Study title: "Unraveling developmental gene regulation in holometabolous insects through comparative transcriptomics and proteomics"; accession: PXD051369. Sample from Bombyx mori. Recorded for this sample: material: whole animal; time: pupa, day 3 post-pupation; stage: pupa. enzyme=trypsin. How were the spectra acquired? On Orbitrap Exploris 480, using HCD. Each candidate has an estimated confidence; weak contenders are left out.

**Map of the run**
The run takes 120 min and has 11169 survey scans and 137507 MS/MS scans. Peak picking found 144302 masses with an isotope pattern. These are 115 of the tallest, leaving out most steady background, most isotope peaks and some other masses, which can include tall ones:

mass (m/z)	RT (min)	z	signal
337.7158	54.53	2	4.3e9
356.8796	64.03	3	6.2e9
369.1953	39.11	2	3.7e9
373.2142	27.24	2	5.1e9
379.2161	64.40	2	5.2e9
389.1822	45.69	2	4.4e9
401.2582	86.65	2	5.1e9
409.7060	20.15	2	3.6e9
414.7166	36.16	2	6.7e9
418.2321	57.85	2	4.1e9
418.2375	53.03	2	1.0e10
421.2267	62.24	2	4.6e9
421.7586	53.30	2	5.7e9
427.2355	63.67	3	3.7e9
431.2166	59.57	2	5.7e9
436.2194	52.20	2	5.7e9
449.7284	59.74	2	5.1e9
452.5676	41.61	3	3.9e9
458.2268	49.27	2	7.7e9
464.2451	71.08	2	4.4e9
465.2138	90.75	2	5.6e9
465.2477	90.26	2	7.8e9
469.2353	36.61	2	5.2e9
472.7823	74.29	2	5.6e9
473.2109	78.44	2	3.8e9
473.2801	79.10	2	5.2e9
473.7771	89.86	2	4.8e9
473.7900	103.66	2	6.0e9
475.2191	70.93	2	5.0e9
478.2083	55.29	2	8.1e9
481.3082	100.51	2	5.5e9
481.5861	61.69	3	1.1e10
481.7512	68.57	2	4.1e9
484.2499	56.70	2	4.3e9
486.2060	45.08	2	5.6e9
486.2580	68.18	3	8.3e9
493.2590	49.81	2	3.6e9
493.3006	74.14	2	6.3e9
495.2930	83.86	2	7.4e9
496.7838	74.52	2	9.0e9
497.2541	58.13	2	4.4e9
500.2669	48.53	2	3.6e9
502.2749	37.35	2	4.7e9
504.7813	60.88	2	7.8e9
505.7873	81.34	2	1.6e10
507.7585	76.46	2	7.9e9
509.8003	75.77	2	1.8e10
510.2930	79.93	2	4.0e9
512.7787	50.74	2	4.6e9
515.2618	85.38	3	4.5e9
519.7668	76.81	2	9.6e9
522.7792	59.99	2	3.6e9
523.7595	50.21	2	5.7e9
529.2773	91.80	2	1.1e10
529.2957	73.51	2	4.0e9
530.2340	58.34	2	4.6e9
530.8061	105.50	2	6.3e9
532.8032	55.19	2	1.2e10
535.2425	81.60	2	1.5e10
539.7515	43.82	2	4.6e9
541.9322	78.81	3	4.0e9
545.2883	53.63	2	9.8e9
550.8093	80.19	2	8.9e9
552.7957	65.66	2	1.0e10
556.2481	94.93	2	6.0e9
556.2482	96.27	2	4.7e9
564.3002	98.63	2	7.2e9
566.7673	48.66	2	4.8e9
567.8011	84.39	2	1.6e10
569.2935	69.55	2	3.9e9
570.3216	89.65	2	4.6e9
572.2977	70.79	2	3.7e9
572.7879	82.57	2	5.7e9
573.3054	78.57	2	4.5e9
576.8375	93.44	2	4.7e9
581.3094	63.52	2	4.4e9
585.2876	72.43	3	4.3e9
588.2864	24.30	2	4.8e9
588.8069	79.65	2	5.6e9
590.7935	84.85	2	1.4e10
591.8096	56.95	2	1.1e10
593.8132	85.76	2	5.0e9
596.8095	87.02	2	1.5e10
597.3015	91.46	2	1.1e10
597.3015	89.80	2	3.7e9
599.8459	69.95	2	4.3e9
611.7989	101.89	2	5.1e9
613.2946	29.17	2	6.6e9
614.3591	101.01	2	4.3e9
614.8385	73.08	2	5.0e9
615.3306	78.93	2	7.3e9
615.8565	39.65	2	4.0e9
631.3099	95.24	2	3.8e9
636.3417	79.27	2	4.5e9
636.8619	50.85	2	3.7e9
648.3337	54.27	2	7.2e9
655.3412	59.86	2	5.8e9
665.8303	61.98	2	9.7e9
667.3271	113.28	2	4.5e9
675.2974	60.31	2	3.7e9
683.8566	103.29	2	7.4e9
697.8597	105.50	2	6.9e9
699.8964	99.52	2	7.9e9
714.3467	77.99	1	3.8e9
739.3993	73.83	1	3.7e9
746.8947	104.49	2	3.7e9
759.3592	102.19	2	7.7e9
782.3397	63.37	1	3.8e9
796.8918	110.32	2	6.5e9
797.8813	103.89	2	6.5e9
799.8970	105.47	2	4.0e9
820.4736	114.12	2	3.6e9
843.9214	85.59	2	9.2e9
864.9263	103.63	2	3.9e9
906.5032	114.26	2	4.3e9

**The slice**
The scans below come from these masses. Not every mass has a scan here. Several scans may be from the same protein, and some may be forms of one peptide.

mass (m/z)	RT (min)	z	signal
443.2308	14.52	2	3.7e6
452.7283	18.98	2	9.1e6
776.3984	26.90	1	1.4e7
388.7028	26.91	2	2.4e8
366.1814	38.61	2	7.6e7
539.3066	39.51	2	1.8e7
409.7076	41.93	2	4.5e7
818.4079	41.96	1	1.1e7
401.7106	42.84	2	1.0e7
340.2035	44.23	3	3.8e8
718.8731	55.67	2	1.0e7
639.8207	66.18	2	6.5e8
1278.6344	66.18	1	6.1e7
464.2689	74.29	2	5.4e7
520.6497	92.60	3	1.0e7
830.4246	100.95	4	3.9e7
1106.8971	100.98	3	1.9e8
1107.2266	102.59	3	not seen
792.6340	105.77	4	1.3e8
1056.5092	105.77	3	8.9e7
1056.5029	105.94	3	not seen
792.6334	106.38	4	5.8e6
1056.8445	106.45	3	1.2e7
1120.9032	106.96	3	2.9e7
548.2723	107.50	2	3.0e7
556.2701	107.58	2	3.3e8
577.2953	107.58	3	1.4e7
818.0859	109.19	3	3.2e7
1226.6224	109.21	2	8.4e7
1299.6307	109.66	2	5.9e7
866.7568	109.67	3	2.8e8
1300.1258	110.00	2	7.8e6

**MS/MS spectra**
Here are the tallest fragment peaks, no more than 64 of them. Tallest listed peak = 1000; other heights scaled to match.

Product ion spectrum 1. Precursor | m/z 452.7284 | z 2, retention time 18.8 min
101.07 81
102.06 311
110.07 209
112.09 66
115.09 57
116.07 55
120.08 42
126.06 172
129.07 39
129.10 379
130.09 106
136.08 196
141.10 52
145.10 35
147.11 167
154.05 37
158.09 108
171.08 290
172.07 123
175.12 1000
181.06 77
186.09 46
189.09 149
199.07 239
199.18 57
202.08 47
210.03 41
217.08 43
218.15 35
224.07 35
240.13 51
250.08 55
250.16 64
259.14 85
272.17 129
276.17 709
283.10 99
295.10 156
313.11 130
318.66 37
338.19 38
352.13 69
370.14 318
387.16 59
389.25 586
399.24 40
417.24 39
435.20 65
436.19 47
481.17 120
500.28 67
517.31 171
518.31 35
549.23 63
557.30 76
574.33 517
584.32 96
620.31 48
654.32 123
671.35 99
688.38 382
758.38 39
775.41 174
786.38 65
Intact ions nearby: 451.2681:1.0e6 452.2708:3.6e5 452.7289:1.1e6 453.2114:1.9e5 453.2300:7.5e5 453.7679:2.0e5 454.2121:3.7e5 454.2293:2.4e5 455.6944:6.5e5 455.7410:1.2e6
Peaks accounted for: immonium Q (101.07); a1+ (102.06); immonium R-NH3 (112.09); y1-NH3+ (158.09); NG internal (172.07); y1+ (175.12); GQ internal (186.09); a2+ (189.09); b2-H2O+ (199.07); SN internal (202.08); b2+ (217.08); y2-NH3+ (259.14); y2+ (276.17); b3-H2O+ (313.11); b4-H2O+ (370.14); SNGQ internal (387.16); y3+ (389.25); y4-NH3+ (500.28); y4+ (517.31); y5-NH3+ (557.30); y5+ (574.33); y6-NH3+ (671.35); y6+ (688.38); y7-NH3+ (758.38); y7+ (775.41)
Assignment: ESNGQITR, secure

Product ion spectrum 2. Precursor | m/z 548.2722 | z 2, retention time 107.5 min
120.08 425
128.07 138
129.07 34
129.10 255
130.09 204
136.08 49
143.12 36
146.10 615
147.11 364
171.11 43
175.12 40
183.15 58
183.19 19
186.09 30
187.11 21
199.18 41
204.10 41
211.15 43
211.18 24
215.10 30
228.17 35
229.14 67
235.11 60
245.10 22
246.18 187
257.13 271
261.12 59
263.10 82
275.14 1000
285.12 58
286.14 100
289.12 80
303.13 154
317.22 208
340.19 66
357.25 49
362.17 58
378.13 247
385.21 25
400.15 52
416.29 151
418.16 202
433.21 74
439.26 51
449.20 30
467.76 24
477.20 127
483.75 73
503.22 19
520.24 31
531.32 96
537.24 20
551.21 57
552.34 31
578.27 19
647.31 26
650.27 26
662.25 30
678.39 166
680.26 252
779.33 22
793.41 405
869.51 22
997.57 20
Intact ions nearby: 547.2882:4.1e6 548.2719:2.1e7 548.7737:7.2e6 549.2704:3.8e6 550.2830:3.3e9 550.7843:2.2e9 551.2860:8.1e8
Peaks accounted for: immonium F (120.08); a1+ (128.07); y1-H2O+ (129.10); y1-NH3+ (130.09); VA-CO internal (143.12); y1+ (147.11); VA internal (171.11); DV-CO internal (187.11); DV internal (215.10); y2-H2O+ (228.17); FD-CO internal (235.11); y2+ (246.18); FD internal (263.10); a2+ (275.14); b2-H2O+ (285.12); DVA internal (286.14); b2+ (303.13); y3+ (317.22); FDV internal (362.17); DFD internal (378.13); DVAV internal (385.21); b3-H2O+ (400.15); y4+ (416.29); b3+ (418.16); FDVA internal (433.21); DFDV internal (477.20); y5+ (531.32); b5-H2O+ (662.25); y6+ (678.39); b5+ (680.26); b6+ (779.33); y7+ (793.41)
Assignment: (+26)-EFDFDVAVK, favoured

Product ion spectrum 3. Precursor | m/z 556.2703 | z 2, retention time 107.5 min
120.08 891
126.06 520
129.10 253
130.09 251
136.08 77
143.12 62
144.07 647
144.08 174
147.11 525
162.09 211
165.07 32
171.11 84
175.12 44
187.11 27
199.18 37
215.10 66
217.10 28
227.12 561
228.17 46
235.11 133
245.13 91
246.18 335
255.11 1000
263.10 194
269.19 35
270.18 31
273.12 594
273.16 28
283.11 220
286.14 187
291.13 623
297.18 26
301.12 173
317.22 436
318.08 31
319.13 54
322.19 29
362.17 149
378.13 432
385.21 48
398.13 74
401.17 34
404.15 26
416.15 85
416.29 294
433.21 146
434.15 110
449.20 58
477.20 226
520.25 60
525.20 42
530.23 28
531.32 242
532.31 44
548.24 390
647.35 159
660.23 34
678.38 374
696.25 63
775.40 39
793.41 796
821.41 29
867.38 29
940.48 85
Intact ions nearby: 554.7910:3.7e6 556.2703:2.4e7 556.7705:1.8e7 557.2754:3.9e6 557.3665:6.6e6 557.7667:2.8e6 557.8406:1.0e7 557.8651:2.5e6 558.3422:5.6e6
Peaks accounted for: immonium F (120.08); y1-H2O+ (129.10); y1-NH3+ (130.09); VA-CO internal (143.12); a1+ (144.07); y1+ (147.11); VA internal (171.11); DV-CO internal (187.11); DV internal (215.10); y2-H2O+ (228.17); FD-CO internal (235.11); y2+ (246.18); FD internal (263.10); VAV internal (270.18); DVA internal (286.14); a2+ (291.13); b2-H2O+ (301.12); y3+ (317.22); b2+ (319.13); FDV internal (362.17); DFD internal (378.13); DVAV internal (385.21); b3-H2O+ (416.15); y4+ (416.29); FDVA internal (433.21); DFDV internal (477.20); FDFD internal (525.20); y5+ (531.32); y6+ (678.38); b5+ (696.25); y7-H2O+ (775.40); y7+ (793.41); y8+ (940.48)
Assignment: (ac)-EFDFDVAVK, favoured

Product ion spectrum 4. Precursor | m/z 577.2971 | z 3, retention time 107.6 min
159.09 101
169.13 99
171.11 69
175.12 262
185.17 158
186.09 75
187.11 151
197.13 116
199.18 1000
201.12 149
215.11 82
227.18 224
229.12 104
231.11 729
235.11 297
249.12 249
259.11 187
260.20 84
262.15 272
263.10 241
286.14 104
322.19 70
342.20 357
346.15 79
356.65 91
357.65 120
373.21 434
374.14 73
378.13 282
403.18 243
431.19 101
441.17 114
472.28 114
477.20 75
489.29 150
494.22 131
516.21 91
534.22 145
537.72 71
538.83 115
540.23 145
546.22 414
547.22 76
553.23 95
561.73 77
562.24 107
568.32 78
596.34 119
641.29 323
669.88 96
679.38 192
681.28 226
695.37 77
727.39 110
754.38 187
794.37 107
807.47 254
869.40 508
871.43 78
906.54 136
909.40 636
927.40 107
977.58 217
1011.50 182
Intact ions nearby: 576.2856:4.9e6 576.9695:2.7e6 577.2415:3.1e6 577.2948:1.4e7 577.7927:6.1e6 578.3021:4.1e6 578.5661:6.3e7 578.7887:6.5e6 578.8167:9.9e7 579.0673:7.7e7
Peaks accounted for: y4-NH3++ (201.12); a2+ (249.12); b2-H2O+ (259.11); y2+ (260.20); b3-H2O+ (374.14); y9++ (489.29); y10++ (538.83); y11++ (596.34); y12++ (669.88); y6+ (679.38); y13++ (727.39); y7+ (807.47); y8+ (906.54); y9+ (977.58)
Assignment: EFDFDVAVKNFASLK, secure

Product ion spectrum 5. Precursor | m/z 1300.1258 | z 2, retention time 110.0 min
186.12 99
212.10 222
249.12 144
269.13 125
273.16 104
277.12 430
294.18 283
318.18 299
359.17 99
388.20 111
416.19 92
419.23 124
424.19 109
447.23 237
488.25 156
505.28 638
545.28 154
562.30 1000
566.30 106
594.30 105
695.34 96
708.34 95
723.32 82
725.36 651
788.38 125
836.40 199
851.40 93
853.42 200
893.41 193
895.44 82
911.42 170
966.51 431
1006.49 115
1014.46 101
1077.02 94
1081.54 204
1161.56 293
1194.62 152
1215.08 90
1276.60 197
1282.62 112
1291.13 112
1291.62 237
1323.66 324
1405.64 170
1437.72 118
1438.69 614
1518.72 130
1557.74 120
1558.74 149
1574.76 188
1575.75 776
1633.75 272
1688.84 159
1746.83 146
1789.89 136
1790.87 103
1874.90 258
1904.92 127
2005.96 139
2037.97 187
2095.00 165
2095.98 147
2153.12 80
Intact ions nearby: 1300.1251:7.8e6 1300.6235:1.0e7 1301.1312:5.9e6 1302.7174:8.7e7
Peaks accounted for: PN internal (212.10); FT internal (249.12); GPN internal (269.13); FE internal (277.12); y2+ (294.18); b3+ (318.18); PNF internal (359.17); GPNF internal (416.19); a4+ (419.23); FEF internal (424.19); b4+ (447.23); y4-NH3+ (488.25); y4+ (505.28); y5-NH3+ (545.28); y5+ (562.30); a5+ (566.30); b5+ (594.30); b6+ (695.34); y6-NH3+ (708.34); y6+ (725.36); y13++ (788.38); y7-NH3+ (836.40); y7+ (853.42); b8-H2O+ (893.41); y15++ (895.44); b8+ (911.42); y8+ (966.51); b9-H2O+ (1006.49); y18++ (1077.02); y9+ (1081.54); b10+ (1161.56); y10+ (1194.62); y20++ (1215.08); b11+ (1276.60); parent-H2O++ (1291.13); parent-NH3++ (1291.62); y11+ (1323.66); b12+ (1405.64); y12+ (1438.69); b13+ (1518.72); y13-H2O+ (1557.74); y13-NH3+ (1558.74); y13+ (1575.75); b14+ (1633.75); y14+ (1688.84); b15+ (1746.83); y15+ (1789.89); b16+ (1874.90); y16+ (1904.92); y17+ (2005.96); b17+ (2037.97); b18+ (2095.00)
Assignment: GIFEFTDTIHN(deam)EIDLQYGPNFK, secure

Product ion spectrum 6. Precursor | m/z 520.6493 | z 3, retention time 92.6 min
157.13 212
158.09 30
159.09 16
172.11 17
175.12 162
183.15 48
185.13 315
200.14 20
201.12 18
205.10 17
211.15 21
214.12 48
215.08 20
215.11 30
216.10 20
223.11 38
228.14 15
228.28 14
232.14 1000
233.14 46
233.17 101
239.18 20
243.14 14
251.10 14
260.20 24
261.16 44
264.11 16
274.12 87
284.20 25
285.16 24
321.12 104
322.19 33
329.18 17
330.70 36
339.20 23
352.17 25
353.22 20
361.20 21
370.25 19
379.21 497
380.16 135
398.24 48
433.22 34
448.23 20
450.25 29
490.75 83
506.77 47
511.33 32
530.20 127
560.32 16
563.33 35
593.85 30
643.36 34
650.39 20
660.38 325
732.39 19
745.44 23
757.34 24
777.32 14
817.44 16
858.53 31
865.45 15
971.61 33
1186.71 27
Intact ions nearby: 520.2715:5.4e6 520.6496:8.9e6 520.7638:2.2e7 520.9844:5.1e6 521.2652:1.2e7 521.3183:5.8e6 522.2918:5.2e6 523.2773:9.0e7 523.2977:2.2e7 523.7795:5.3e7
Peaks accounted for: a2+ (233.17); y2+ (260.20); b2+ (261.16); y4+ (560.32); y9++ (593.85); y10++ (650.39); y5+ (745.44); y6+ (858.53); y7+ (971.61); y9+ (1186.71)
Assignment: IFLSQLLK(cam)YHIK, uncertain

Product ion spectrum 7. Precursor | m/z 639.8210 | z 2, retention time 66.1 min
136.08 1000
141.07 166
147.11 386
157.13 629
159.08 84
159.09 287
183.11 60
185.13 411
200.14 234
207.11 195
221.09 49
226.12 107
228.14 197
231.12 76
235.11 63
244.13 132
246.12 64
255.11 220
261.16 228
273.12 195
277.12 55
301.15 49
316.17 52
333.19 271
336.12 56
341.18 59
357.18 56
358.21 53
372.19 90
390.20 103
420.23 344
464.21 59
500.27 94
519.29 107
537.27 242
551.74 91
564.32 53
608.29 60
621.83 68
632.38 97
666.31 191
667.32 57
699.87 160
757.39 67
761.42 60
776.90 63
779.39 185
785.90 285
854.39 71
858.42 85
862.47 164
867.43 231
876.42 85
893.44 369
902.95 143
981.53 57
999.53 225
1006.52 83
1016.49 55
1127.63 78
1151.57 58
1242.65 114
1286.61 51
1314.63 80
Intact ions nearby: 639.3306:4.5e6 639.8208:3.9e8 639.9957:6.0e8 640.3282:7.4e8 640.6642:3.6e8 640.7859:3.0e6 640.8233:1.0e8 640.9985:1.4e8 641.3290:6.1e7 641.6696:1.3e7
Peaks accounted for: b2-H2O+ (141.07); y1+ (147.11); b2+ (159.08); y2-NH3+ (244.13); b3-H2O+ (255.11); y2+ (261.16); b3+ (273.12); NLE internal (357.18); y3-H2O+ (372.19); y3+ (390.20); y4+ (537.27); y5+ (666.31); y6+ (779.39); y7+ (893.44); y8+ (1006.52)
Assignment: GTNINLEFENK, secure
Probably mixed in: IAYGDGVDKHTELVSWK, 3+, precursor 640.00. Ions: b2+ (185.13); y2+ (333.19); y3+ (420.23); y4+ (519.29); y6+ (761.42); y7+ (862.47); y8+ (999.53); y9+ (1127.63); y10+ (1242.65); b12+ (1286.61)

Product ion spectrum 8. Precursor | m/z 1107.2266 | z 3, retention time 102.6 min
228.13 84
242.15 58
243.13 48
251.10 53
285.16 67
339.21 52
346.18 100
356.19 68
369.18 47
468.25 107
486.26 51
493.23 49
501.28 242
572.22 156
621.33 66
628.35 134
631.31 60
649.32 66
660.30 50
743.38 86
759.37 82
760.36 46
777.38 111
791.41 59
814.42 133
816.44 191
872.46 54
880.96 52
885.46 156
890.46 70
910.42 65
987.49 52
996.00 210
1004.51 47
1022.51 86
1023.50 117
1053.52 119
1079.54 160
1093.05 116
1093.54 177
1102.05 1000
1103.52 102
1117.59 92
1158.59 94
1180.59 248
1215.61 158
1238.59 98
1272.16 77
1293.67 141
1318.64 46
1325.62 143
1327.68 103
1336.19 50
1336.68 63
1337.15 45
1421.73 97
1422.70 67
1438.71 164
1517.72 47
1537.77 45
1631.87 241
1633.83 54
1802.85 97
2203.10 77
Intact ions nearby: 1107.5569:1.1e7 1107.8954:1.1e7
Peaks accounted for: VQ internal (228.13); QI internal (242.15); LE internal (243.13); b2+ (251.10); GVQ internal (285.16); b3-H2O+ (346.18); QIN internal (356.19); EPLQ internal (468.25); b4+ (493.23); y4+ (501.28); PN(deam)TEE internal (572.22); a6+ (621.33); b6-H2O+ (631.31); b6+ (649.32); y6+ (743.38); b7-H2O+ (759.37); b7-NH3+ (760.36); b7+ (777.38); y7+ (814.42); y15++ (816.44); b8-H2O+ (872.46); y16++ (880.96); y8+ (885.46); b8+ (890.46); b9-NH3+ (987.49); y18++ (996.00); b9+ (1004.51); y9+ (1022.51); y19++ (1053.52); y10+ (1079.54); y20-H2O++ (1093.05); y20-NH3++ (1093.54); y20++ (1102.05); b10+ (1117.59); y21++ (1158.59); y11+ (1180.59); y22++ (1215.61); y23++ (1272.16); y12+ (1293.67); y24-NH3++ (1327.68); y24++ (1336.19); y13+ (1421.73); y15+ (1631.87); y20+ (2203.10)
Assignment: YSLEGVQINLPN(deam)TEEPLQITGHAANQPQTR, secure

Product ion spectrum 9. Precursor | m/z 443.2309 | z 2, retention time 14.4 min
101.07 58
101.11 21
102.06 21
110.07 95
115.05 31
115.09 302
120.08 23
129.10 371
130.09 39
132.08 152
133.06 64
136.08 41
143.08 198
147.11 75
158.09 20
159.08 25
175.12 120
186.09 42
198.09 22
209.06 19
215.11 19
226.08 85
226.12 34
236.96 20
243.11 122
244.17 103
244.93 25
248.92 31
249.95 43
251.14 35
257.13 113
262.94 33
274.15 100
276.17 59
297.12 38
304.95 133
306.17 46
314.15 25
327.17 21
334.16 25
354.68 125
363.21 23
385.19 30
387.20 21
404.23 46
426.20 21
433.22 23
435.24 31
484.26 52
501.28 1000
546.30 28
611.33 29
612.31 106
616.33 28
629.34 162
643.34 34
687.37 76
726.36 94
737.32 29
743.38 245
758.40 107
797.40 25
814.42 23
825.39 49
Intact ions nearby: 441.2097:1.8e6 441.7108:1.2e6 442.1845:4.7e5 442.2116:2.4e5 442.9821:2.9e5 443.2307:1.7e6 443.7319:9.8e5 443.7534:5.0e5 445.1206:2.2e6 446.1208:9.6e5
Relative to scan 8, this peptide measures about 2434.21 Da lighter. Recurring here: that scan's y4+, y6+ and y7+.
Peaks accounted for: immonium Q (101.07); a2+ (115.09); b2+ (143.08); y1-NH3+ (158.09); y1+ (175.12); AN internal (186.09); NQ-CO internal (215.11); QP internal (226.12); NQ internal (243.11); y4++ (251.14); b3+ (257.13); y2+ (276.17); y5-H2O++ (306.17); ANQ internal (314.15); PQT internal (327.17); b4+ (385.19); y3-NH3+ (387.20); y3+ (404.23); y4-NH3+ (484.26); y4+ (501.28); y5-H2O+ (611.33); y5-NH3+ (612.31); y5+ (629.34); y6-NH3+ (726.36); y6+ (743.38); y7-NH3+ (797.40); y7+ (814.42)
Assignment: AANQPQTR, secure

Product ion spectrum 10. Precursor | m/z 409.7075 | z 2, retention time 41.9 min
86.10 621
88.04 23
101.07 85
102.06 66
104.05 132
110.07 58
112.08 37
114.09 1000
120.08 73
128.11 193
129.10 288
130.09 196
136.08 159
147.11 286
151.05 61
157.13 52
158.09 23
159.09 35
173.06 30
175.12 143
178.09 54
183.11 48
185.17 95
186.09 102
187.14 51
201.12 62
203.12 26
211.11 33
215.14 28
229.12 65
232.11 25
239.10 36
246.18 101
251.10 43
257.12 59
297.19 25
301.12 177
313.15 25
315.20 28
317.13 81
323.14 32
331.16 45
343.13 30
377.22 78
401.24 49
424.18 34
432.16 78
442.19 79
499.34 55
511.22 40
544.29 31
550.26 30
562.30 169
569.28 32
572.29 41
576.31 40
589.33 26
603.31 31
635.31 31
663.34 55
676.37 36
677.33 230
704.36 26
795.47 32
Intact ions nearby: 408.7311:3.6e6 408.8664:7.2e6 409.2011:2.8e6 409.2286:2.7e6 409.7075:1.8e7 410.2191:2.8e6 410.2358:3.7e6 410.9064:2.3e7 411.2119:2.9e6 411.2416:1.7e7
Peaks accounted for: immonium D (88.04); immonium Q (101.07); immonium M (104.05); a1+ (114.09); y1-H2O+ (129.10); y1-NH3+ (130.09); y1+ (147.11); GQ-CO internal (158.09); DG internal (173.06); GQ internal (186.09); a2+ (229.12); b2-H2O+ (239.10); y2+ (246.18); b2+ (257.12); DGQ internal (301.12); GQM internal (317.13); y3+ (377.22); b4-H2O+ (424.18); DGQM internal (432.16); b4+ (442.19); y5+ (562.30); y6+ (677.33)
Assignment: (ac)-VDGQMVK, probable

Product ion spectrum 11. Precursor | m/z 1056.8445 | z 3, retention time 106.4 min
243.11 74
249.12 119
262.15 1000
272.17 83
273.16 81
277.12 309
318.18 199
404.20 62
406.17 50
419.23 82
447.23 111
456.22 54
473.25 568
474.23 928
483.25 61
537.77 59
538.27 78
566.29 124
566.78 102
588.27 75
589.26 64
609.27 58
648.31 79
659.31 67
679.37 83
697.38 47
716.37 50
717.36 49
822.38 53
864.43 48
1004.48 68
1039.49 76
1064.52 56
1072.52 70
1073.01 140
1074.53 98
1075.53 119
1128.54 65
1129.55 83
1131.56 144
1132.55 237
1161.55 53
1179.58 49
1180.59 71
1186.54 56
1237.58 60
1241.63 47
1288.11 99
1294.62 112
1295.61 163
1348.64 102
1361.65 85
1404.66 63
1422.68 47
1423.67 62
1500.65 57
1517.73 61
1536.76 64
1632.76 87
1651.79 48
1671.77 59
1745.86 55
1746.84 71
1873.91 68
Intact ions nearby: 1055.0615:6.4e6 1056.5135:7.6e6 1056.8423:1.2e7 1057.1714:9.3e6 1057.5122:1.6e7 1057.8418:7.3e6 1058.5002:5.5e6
Compared with scan 5, the neutral mass is about 569.27 Da heavier. The peaks in common include that scan's b3+, b4+ and b10+. Shifted by that mass, divided by the ion's charge: scan 5's y13++ to 1073.01 (y18++ here), y18++ to 1361.65 (y23++ here).
Peaks accounted for: FT internal (249.12); y2+ (262.15); FE internal (277.12); b3+ (318.18); a4+ (419.23); b4+ (447.23); y4-H2O+ (456.22); y4+ (474.23); y9++ (538.27); y10++ (566.78); y5+ (589.26); y11++ (648.31); y6+ (717.36); y7+ (864.43); y17++ (1004.48); y18++ (1073.01); y9+ (1075.53); y19++ (1129.55); y10+ (1132.55); b10+ (1161.55); y21++ (1237.58); y22++ (1288.11); y11+ (1295.61); y23++ (1361.65); b12+ (1404.66); y12+ (1423.67); b13+ (1517.73); y13+ (1536.76); b14+ (1632.76); y14+ (1651.79); b15+ (1745.86); y15-H2O+ (1746.84); b16+ (1873.91)
Assignment: GIFEFTDTIHNEIDLQYGPNFKDPN(deam)SR, probable

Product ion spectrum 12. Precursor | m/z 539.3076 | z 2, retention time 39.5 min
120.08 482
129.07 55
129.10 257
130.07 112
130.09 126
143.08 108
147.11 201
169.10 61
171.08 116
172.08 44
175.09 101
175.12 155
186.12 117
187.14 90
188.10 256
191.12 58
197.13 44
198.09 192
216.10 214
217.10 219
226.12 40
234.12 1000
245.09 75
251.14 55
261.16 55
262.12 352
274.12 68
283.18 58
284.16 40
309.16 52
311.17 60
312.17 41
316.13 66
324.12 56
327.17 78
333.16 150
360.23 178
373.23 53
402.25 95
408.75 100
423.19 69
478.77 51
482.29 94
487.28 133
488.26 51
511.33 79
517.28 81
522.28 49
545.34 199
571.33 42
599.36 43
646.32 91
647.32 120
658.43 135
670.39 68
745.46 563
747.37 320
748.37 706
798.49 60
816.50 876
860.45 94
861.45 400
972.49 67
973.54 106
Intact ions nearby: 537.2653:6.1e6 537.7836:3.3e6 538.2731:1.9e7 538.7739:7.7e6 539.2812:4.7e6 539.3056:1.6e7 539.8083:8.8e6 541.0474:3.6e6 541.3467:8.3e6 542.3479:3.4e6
Peaks accounted for: immonium F (120.08); y1-H2O+ (129.10); y1-NH3+ (130.09); y1+ (147.11); a2+ (234.12); b2-NH3+ (245.09); b2+ (262.12); b3-NH3+ (316.13); b3+ (333.16); y4+ (360.23); y7++ (373.23); y8++ (408.75); y9++ (482.29); y5+ (545.34); y6+ (658.43); y7+ (745.46); y8-H2O+ (798.49); y8+ (816.50)
Assignment: NFASLK(cam)GGVK, favoured

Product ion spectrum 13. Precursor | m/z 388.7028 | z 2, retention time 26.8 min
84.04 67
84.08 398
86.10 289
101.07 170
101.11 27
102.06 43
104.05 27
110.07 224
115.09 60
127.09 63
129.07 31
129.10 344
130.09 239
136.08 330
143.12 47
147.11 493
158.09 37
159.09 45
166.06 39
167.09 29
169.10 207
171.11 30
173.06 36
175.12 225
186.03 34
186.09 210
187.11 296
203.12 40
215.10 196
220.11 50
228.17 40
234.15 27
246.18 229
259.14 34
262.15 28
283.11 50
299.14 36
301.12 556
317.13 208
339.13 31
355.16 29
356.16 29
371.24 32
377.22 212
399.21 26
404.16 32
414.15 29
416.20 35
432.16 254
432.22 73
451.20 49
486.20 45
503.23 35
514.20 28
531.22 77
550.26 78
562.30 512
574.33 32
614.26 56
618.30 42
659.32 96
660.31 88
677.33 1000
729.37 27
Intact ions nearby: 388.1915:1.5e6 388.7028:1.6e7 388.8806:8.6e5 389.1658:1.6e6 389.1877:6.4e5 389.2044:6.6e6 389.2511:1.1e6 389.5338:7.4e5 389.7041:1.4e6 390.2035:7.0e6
Compared with scan 10, the neutral mass is about 42.01 Da lighter. The peaks in common include that scan's y1+, y2+, y3+, y5+ and y6+. Shifted by that mass: that scan's b2+ to 215.10.
Peaks accounted for: immonium Q-NH3 (84.04); immonium K-NH3 (84.08); immonium Q (101.07); immonium K (101.11); immonium M (104.05); y1-H2O+ (129.10); y1-NH3+ (130.09); y1+ (147.11); GQ-CO internal (158.09); DG internal (173.06); GQ internal (186.09); a2+ (187.11); b2+ (215.10); y2-H2O+ (228.17); y2+ (246.18); DGQ internal (301.12); GQM internal (317.13); y3+ (377.22); GQMV internal (416.20); DGQM internal (432.16); a5+ (503.23); b5-NH3+ (514.20); b5+ (531.22); y5+ (562.30); y6-H2O+ (659.32); y6-NH3+ (660.31); y6+ (677.33)
Assignment: VDGQMVK, secure

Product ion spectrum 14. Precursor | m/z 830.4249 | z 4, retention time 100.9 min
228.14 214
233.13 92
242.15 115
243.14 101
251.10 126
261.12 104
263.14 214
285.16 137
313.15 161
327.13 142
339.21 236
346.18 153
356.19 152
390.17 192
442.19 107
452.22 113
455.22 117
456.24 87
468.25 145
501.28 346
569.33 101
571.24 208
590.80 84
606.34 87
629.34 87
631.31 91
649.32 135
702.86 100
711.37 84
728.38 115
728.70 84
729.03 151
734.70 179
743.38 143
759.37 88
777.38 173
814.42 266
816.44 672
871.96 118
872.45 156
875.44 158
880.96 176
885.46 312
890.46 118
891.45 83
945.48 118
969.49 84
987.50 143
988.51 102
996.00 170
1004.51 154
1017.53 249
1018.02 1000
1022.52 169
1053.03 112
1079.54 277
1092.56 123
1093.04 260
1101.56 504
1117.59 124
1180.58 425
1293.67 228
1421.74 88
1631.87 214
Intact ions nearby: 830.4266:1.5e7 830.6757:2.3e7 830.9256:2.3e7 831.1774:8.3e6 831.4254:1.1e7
Relative to scan 8, this peptide measures about 0.99 Da lighter. Shared peaks include scan 8's y10+, y11+, y12+, y13+, y15+, y15++, y16++ and y18++. Moved by the same mass, divided by the ion's charge: scan 8's y19++ to 1053.03, y20++ to 1101.56.
Peaks accounted for: VQ internal (228.14); QI internal (242.15); b2+ (251.10); GVQ internal (285.16); PNT internal (313.15); b3-H2O+ (346.18); QIN internal (356.19); PNTE internal (442.19); QPQT internal (455.22); EPLQ internal (468.25); y4+ (501.28); PNTEE internal (571.24); y11++ (590.80); y5+ (629.34); b6-H2O+ (631.31); b6+ (649.32); y13-NH3++ (702.86); y13++ (711.37); y20+++ (734.70); y6+ (743.38); b7-H2O+ (759.37); b7+ (777.38); y7+ (814.42); y15++ (816.44); y16-H2O++ (871.96); b8-H2O+ (872.45); y16++ (880.96); y8+ (885.46); b8+ (890.46); y17++ (945.48); y18++ (996.00); b9+ (1004.51); y9+ (1022.52); y19++ (1053.03); y10+ (1079.54); y20-NH3++ (1093.04); y20++ (1101.56); b10+ (1117.59); y11+ (1180.58); y12+ (1293.67); y13+ (1421.74); y15+ (1631.87)
Assignment: YSLEGVQINLPNTEEPLQITGHAANQPQTR, secure

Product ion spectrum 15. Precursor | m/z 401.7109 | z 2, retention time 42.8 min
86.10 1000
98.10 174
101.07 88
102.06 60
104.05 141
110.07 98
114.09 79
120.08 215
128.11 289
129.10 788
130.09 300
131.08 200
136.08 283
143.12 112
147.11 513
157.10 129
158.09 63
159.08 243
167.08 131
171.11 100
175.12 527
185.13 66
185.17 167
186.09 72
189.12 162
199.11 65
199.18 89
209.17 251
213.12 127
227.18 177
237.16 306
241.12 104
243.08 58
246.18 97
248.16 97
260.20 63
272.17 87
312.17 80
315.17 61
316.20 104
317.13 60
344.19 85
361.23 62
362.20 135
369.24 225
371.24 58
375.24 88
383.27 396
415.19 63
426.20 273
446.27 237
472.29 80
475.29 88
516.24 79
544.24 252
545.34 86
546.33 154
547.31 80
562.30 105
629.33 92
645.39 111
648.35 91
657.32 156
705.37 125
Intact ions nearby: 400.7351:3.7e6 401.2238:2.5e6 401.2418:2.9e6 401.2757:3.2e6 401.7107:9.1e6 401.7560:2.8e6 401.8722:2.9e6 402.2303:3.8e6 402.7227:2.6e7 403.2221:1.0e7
Compared with scan 13, the neutral mass is about 26.02 Da heavier. The peaks in common include that scan's y1+, y2+ and y5+. Moved by the same mass: that scan's b2+ to 241.12.
Peaks accounted for: a1+ (98.10); immonium Q (101.07); immonium M (104.05); y1-H2O+ (129.10); y1-NH3+ (130.09); y1+ (147.11); a2+ (213.12); b2+ (241.12); y2+ (246.18); b4+ (426.20); y5+ (562.30)
Assignment: (+26)-VDGQMVK, probable

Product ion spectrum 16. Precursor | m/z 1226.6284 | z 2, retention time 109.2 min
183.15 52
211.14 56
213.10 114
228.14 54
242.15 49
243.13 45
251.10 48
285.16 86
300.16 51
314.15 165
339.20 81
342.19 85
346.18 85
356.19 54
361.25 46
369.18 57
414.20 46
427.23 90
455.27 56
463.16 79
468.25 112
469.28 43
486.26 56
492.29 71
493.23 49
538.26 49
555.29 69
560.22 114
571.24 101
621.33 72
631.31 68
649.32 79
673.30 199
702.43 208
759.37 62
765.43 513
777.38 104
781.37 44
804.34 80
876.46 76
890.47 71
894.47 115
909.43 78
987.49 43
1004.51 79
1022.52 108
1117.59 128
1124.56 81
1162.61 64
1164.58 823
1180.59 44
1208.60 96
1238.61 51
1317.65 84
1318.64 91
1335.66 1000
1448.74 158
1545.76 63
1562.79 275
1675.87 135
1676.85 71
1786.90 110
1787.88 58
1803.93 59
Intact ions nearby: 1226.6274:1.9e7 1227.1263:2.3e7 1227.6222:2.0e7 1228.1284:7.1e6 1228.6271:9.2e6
Compared with scan 14, this peptide measures about 866.43 Da lighter. Shared peaks include that scan's b2+, b6+, b7+, b8+, b9+ and b10+. Shifted by that mass: that scan's y11+ to 314.15 (y3+ here), y15+ to 765.43 (y7+ here).
Peaks accounted for: LP-CO internal (183.15); LP internal (211.14); y2+ (213.10); VQ internal (228.14); QI internal (242.15); LE internal (243.13); b2+ (251.10); GVQ internal (285.16); LEG internal (300.16); y3+ (314.15); PLQ internal (339.20); b3-H2O+ (346.18); QIN internal (356.19); EGVQ internal (414.20); y4+ (427.23); EPLQ internal (468.25); QINL internal (469.28); b4+ (493.23); y5+ (555.29); PNTEE internal (571.24); a6+ (621.33); b6-H2O+ (631.31); b6+ (649.32); b7-H2O+ (759.37); y7+ (765.43); b7+ (777.38); y8-H2O+ (876.46); b8+ (890.47); y8+ (894.47); b9-NH3+ (987.49); b9+ (1004.51); b10+ (1117.59); y10+ (1124.56); y11+ (1238.61); y12-H2O+ (1317.65); y12-NH3+ (1318.64); y12+ (1335.66); y13+ (1448.74); y14-NH3+ (1545.76); y14+ (1562.79); y15+ (1675.87); y16-NH3+ (1786.90); y16+ (1803.93)
Assignment: YSLEGVQINLPNTEEPLQITGH, secure

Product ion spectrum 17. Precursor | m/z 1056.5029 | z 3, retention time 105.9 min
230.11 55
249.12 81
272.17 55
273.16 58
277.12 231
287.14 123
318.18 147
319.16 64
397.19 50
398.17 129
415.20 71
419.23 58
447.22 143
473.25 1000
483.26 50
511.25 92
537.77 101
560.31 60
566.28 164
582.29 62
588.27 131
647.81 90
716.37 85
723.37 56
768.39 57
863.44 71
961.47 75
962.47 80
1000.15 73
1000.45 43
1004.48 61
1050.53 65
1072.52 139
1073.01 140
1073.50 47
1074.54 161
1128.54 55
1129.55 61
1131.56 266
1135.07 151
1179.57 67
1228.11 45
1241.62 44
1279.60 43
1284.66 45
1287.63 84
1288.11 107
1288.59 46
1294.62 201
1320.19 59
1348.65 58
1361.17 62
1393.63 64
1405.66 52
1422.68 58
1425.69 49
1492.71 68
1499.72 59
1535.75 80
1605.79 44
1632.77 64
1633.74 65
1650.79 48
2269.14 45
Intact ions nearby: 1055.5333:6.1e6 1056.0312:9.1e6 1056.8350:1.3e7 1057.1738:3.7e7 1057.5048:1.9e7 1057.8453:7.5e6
Compared with scan 11, this peptide measures about 1.02 Da lighter. Shared peaks include that scan's b3+, b4+ and b14+. Moved by the same mass, divided by the ion's charge: scan 11's y11++ to 647.81, y13+ to 1535.75, y14+ to 1650.79, y18++ to 1072.52, y22++ to 1287.63.
Peaks accounted for: FT internal (249.12); FE internal (277.12); b3+ (318.18); a4+ (419.23); b4+ (447.22); y4+ (473.25); y9++ (537.77); y10++ (566.28); y5+ (588.27); y11++ (647.81); y6+ (716.37); y13++ (768.39); y7+ (863.44); y18++ (1072.52); y9+ (1074.54); y10+ (1131.56); y20++ (1179.57); y22++ (1287.63); y11+ (1294.62); y23++ (1361.17); y12-NH3+ (1405.66); y12+ (1422.68); y24++ (1425.69); b13-H2O+ (1499.72); y13+ (1535.75); b14+ (1632.77); y14+ (1650.79)
Assignment: GIFEFTDTIHNEIDLQYGPNFKDPNSR, probable

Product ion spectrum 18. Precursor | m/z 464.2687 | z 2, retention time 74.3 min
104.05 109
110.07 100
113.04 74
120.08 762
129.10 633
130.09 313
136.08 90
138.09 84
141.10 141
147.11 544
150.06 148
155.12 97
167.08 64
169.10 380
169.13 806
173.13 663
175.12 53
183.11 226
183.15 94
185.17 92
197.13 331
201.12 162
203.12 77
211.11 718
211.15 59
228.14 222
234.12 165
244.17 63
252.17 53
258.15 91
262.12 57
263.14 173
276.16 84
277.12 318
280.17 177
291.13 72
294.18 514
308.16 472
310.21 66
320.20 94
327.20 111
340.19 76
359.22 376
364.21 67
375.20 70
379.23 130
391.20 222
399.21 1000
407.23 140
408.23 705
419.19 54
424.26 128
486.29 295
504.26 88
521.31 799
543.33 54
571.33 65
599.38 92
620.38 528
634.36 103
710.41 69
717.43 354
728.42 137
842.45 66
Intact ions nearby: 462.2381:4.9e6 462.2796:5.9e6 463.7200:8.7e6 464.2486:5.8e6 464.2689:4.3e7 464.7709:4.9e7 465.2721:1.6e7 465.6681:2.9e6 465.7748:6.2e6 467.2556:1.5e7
Peaks accounted for: immonium F (120.08); y1-H2O+ (129.10); y1-NH3+ (130.09); y1+ (147.11); PV-CO internal (169.13); a2+ (183.11); PV internal (197.13); b2+ (211.11); IN internal (228.14); NF-CO internal (234.12); NF internal (262.12); a3+ (280.17); b3-NH3+ (291.13); y2+ (294.18); b3+ (308.16); PVI internal (310.21); VIN internal (327.20); y6++ (359.22); INF internal (375.20); a4+ (379.23); y3-NH3+ (391.20); y7-NH3++ (399.21); b4+ (407.23); y3+ (408.23); PVIN internal (424.26); y4+ (521.31); PVINF internal (571.33); y5+ (620.38); b6+ (634.36); y6+ (717.43)
Assignment: LN(-nh3)PVINFK, favoured

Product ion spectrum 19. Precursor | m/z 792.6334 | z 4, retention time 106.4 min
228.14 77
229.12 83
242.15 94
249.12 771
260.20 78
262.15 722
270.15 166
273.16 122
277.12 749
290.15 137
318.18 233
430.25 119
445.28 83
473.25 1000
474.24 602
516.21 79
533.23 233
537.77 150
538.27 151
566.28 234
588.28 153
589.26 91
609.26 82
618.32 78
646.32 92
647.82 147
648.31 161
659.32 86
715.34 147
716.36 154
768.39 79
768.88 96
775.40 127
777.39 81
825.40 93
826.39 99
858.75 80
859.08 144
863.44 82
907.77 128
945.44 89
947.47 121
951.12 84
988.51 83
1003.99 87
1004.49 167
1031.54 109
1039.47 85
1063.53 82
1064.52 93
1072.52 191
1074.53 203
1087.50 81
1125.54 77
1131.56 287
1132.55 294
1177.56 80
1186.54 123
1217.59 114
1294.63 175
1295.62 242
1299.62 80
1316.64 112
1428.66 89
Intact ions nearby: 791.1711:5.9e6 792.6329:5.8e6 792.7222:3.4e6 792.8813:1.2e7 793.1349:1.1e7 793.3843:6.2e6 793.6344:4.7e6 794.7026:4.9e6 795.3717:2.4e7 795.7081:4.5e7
The same neutral mass as scan 17, in a different charge state and at about the same time. Recurring here: that scan's y9+, y9++, y10+, y10++, y11+, y11++, y13++ and y18++.
Peaks accounted for: y2+ (262.15); b3+ (318.18); y4+ (473.25); y9++ (537.77); y9++ iso1 (538.27); y10++ (566.28); y5+ (588.28); y11++ (647.82); y18+++ (715.34); y6+ (716.36); y13++ (768.39); y13++ iso1 (768.88); y22+++ (858.75); y22+++ iso1 (859.08); y7+ (863.44); y23+++ (907.77); y17++ (1003.99); y17++ iso1 (1004.49); y18++ (1072.52); y9+ (1074.53); b19-NH3++ (1087.50); y10+ (1131.56); y10+ iso1 (1132.55); b21-H2O++ (1217.59); y11+ (1294.63); y11+ iso1 (1295.62)
Assignment: GIFEFTDTIHNEIDLQYGPNFKDPNSR, secure

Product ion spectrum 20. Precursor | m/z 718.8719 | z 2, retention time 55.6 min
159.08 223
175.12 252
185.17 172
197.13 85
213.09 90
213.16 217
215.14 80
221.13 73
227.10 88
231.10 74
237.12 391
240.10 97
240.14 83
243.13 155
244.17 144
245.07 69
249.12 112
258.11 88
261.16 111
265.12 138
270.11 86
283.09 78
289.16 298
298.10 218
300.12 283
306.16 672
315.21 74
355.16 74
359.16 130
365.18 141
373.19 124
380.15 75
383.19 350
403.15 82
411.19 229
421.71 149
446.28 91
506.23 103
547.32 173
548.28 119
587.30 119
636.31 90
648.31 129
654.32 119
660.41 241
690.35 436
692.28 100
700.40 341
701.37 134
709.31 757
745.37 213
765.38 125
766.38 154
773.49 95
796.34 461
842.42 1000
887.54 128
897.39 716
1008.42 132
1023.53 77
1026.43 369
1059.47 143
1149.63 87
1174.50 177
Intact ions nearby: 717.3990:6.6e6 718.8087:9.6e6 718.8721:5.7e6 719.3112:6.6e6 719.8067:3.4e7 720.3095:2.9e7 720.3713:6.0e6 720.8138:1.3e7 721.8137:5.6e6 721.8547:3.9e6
Peaks accounted for: b2+ (159.08); y2+ (261.16); b3-H2O+ (270.11); b4+ (403.15); y3+ (446.28); y4+ (547.32); y5+ (660.41); y6+ (773.49); y7+ (887.54); y9+ (1149.63)
Assignment: SAEDFNIITK(cam)NK, uncertain

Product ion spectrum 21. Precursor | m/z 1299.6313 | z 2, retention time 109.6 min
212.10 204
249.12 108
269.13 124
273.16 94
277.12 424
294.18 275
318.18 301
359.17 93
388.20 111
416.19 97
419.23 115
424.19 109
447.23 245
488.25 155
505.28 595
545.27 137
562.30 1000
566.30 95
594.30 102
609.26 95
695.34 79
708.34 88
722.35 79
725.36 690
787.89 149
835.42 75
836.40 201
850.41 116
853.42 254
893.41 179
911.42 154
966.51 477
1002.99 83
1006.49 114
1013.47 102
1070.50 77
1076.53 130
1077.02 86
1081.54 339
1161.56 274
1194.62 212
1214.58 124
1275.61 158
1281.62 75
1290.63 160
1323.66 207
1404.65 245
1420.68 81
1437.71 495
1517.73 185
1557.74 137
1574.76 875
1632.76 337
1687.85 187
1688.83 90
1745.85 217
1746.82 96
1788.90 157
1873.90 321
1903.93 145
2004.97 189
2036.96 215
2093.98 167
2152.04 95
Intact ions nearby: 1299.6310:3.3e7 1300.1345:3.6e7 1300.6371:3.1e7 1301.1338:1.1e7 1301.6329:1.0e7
Compared with scan 5, this peptide measures about 0.99 Da lighter. Recurring here: that scan's y4+, y5+, y6+, y7+, y8+, y9+, y10+ and y11+. Moved by the same mass: scan 5's b11+ to 1275.61, b12+ to 1404.65, b13+ to 1517.73, b14+ to 1632.76, b15+ to 1745.85.
Peaks accounted for: PN internal (212.10); FT internal (249.12); GPN internal (269.13); FE internal (277.12); y2+ (294.18); b3+ (318.18); PNF internal (359.17); GPNF internal (416.19); a4+ (419.23); FEF internal (424.19); b4+ (447.23); y4-NH3+ (488.25); y4+ (505.28); y5-NH3+ (545.27); y5+ (562.30); a5+ (566.30); b5+ (594.30); b6+ (695.34); y6-NH3+ (708.34); y6+ (725.36); y13++ (787.89); y14-H2O++ (835.42); y7-NH3+ (836.40); y7+ (853.42); b8-H2O+ (893.41); b8+ (911.42); y8+ (966.51); y17++ (1002.99); b9-H2O+ (1006.49); y18++ (1076.53); y9+ (1081.54); b10+ (1161.56); y10+ (1194.62); y20++ (1214.58); b11+ (1275.61); parent-H2O++ (1290.63); y11+ (1323.66); b12+ (1404.65); y12-NH3+ (1420.68); y12+ (1437.71); b13+ (1517.73); y13-NH3+ (1557.74); y13+ (1574.76); b14+ (1632.76); y14+ (1687.85); b15+ (1745.85); y15+ (1788.90); b16+ (1873.90); y16+ (1903.93); y17+ (2004.97); b17+ (2036.96); b18+ (2093.98); y18+ (2152.04)
Assignment: GIFEFTDTIHNEIDLQYGPNFK, secure

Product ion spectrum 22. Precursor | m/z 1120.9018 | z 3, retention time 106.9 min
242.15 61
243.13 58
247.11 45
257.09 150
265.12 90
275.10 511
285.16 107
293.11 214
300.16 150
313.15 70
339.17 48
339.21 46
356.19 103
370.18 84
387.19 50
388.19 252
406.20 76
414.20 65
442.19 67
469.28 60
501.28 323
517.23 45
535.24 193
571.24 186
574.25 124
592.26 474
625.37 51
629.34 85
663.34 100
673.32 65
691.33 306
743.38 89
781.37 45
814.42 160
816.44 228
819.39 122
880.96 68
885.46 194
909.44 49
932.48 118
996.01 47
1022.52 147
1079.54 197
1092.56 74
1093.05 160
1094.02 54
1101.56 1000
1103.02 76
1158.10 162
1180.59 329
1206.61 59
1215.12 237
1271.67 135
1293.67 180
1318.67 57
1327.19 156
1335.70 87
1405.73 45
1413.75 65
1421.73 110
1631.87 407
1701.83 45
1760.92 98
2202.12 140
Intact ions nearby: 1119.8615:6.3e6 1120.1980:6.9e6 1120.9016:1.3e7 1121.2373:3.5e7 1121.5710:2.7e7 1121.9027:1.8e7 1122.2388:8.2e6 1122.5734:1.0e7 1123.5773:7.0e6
Compared with scan 14, the neutral mass is about 42.01 Da heavier. The peaks in common include that scan's y11+, y12+, y13+, y15+, y15++, y16++, y18++ and y20++. Shifted by that mass: that scan's b2+ to 293.11, b6+ to 691.33, b7+ to 819.39, b8+ to 932.48.
Peaks accounted for: QI internal (242.15); LE internal (243.13); a2+ (265.12); b2-H2O+ (275.10); GVQ internal (285.16); b2+ (293.11); LEG internal (300.16); PNT internal (313.15); QIN internal (356.19); SLEG internal (387.19); b3-H2O+ (388.19); b3+ (406.20); EGVQ internal (414.20); PNTE internal (442.19); QINL internal (469.28); y4+ (501.28); b4-H2O+ (517.23); b4+ (535.24); PNTEE internal (571.24); b5-H2O+ (574.25); b5+ (592.26); y5+ (629.34); a6+ (663.34); b6-H2O+ (673.32); b6+ (691.33); y6+ (743.38); y7+ (814.42); y15++ (816.44); b7+ (819.39); y16++ (880.96); y8+ (885.46); b8+ (932.48); y18++ (996.01); y9+ (1022.52); y10+ (1079.54); y20-H2O++ (1092.56); y20-NH3++ (1093.05); y20++ (1101.56); y21++ (1158.10); y11+ (1180.59); y22-NH3++ (1206.61); y22++ (1215.12); y23++ (1271.67); y12+ (1293.67); y24-NH3++ (1327.19); y24++ (1335.70); y26++ (1413.75); y13+ (1421.73); y15+ (1631.87); y16+ (1760.92); y20+ (2202.12)
Assignment: (ac)-YSLEGVQINLPNTEEPLQITGHAANQPQTR, probable

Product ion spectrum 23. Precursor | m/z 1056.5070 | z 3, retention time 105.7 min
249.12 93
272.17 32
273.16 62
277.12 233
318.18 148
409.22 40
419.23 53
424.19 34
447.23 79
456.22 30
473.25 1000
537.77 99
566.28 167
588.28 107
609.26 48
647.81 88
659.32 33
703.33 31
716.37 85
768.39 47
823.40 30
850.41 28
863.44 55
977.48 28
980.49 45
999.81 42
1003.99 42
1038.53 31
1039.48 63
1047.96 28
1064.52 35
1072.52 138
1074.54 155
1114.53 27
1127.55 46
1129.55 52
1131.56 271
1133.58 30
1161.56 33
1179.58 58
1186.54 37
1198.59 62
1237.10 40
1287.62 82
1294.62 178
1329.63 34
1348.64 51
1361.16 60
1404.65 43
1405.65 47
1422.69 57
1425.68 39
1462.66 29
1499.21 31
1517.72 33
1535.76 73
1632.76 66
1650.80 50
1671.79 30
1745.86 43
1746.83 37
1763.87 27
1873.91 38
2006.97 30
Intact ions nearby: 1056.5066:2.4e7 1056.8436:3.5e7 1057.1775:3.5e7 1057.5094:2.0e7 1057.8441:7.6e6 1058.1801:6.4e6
The same neutral mass as scan 19, in a different charge state. Shared peaks include that scan's y9++, y10+, y10++, y11+, y11++, y13++, y17++ and y18++.
Peaks accounted for: FT internal (249.12); FE internal (277.12); b3+ (318.18); a4+ (419.23); FEF internal (424.19); b4+ (447.23); y4-NH3+ (456.22); y4+ (473.25); y9++ (537.77); y10++ (566.28); y5+ (588.28); y11++ (647.81); y12-NH3++ (703.33); y6+ (716.37); y13++ (768.39); y7+ (863.44); y8+ (977.48); y25+++ (999.81); y17++ (1003.99); y18++ (1072.52); y9+ (1074.54); y10-NH3+ (1114.53); y10+ (1131.56); b10+ (1161.56); y20++ (1179.58); y21++ (1237.10); y22++ (1287.62); y11+ (1294.62); y23++ (1361.16); b12+ (1404.65); y12-NH3+ (1405.65); y12+ (1422.69); y24++ (1425.68); y25++ (1499.21); b13+ (1517.72); y13+ (1535.76); b14+ (1632.76); y14+ (1650.80); b15+ (1745.86); y15+ (1763.87); b16+ (1873.91); y17+ (2006.97)
Assignment: GIFEFTDTIHNEIDLQYGPNFKDPNSR, secure

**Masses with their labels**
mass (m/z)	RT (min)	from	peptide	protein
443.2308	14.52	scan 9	AANQPQTR	Apolipophorins (A0A8R2AHC4)
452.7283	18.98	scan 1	ESNGQITR	Apolipophorins (A0A8R2AHC4)
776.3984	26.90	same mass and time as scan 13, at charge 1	VDGQMVK	Apolipophorins (A0A8R2AHC4)
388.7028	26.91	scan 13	VDGQMVK	Apolipophorins (A0A8R2AHC4)
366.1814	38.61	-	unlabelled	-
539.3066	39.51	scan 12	NFASLK(cam)GGVK (uncertain)	Apolipophorins (A0A8R2AHC4), if the peptide is right
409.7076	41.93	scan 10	(ac)-VDGQMVK	Apolipophorins (A0A8R2AHC4)
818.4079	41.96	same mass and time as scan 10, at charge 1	(ac)-VDGQMVK	Apolipophorins (A0A8R2AHC4)
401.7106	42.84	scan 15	(+26)-VDGQMVK	Apolipophorins (A0A8R2AHC4)
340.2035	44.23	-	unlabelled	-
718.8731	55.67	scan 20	SAEDFNIITK(cam)NK (only a guess)	Apolipophorins (A0A8R2AHC4), if the peptide is right
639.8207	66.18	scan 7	GTNINLEFENK	Apolipophorins (A0A8R2AHC4)
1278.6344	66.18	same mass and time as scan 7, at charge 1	GTNINLEFENK	Apolipophorins (A0A8R2AHC4)
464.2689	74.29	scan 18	LN(-nh3)PVINFK (uncertain)	Apolipophorins (A0A8R2AHC4), if the peptide is right
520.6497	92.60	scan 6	IFLSQLLK(cam)YHIK (only a guess)	Apolipophorins (A0A8R2AHC4), if the peptide is right
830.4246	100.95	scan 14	YSLEGVQINLPNTEEPLQITGHAANQPQTR	Apolipophorins (A0A8R2AHC4)
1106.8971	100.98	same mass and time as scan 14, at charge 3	YSLEGVQINLPNTEEPLQITGHAANQPQTR	Apolipophorins (A0A8R2AHC4)
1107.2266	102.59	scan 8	YSLEGVQINLPN(deam)TEEPLQITGHAANQPQTR	Apolipophorins (A0A8R2AHC4)
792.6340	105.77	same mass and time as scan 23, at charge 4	GIFEFTDTIHNEIDLQYGPNFKDPNSR	Apolipophorins (A0A8R2AHC4)
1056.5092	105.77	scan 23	GIFEFTDTIHNEIDLQYGPNFKDPNSR	Apolipophorins (A0A8R2AHC4)
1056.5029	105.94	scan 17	GIFEFTDTIHNEIDLQYGPNFKDPNSR	Apolipophorins (A0A8R2AHC4)
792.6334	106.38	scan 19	GIFEFTDTIHNEIDLQYGPNFKDPNSR	Apolipophorins (A0A8R2AHC4)
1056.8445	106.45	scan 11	GIFEFTDTIHNEIDLQYGPNFKDPN(deam)SR	Apolipophorins (A0A8R2AHC4)
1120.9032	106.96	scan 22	(ac)-YSLEGVQINLPNTEEPLQITGHAANQPQTR	Apolipophorins (A0A8R2AHC4)
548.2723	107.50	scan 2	(+26)-EFDFDVAVK (uncertain)	Apolipophorins (A0A8R2AHC4), if the peptide is right
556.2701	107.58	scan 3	(ac)-EFDFDVAVK (uncertain)	Apolipophorins (A0A8R2AHC4), if the peptide is right
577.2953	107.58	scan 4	EFDFDVAVKNFASLK	Apolipophorins (A0A8R2AHC4)
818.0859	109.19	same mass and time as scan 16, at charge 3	YSLEGVQINLPNTEEPLQITGH	Apolipophorins (A0A8R2AHC4)
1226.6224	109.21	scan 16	YSLEGVQINLPNTEEPLQITGH	Apolipophorins (A0A8R2AHC4)
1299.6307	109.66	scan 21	GIFEFTDTIHNEIDLQYGPNFK	Apolipophorins (A0A8R2AHC4)
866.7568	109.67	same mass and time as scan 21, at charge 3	GIFEFTDTIHNEIDLQYGPNFK	Apolipophorins (A0A8R2AHC4)
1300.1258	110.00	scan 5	GIFEFTDTIHN(deam)EIDLQYGPNFK	Apolipophorins (A0A8R2AHC4)

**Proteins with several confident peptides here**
- Scans 1, 4, 5, 7, 8, 9, 10, 11, 13, 14, 15, 16, 17, 19, 21, 22 and 23: 9 peptides of Apolipophorins (A0A8R2AHC4). These scans cover residues 1119-1178, 1183-1193 and 1204-1230 of its 3317 residues. Scans 2, 3, 6, 12, 18 and 20 may belong here too.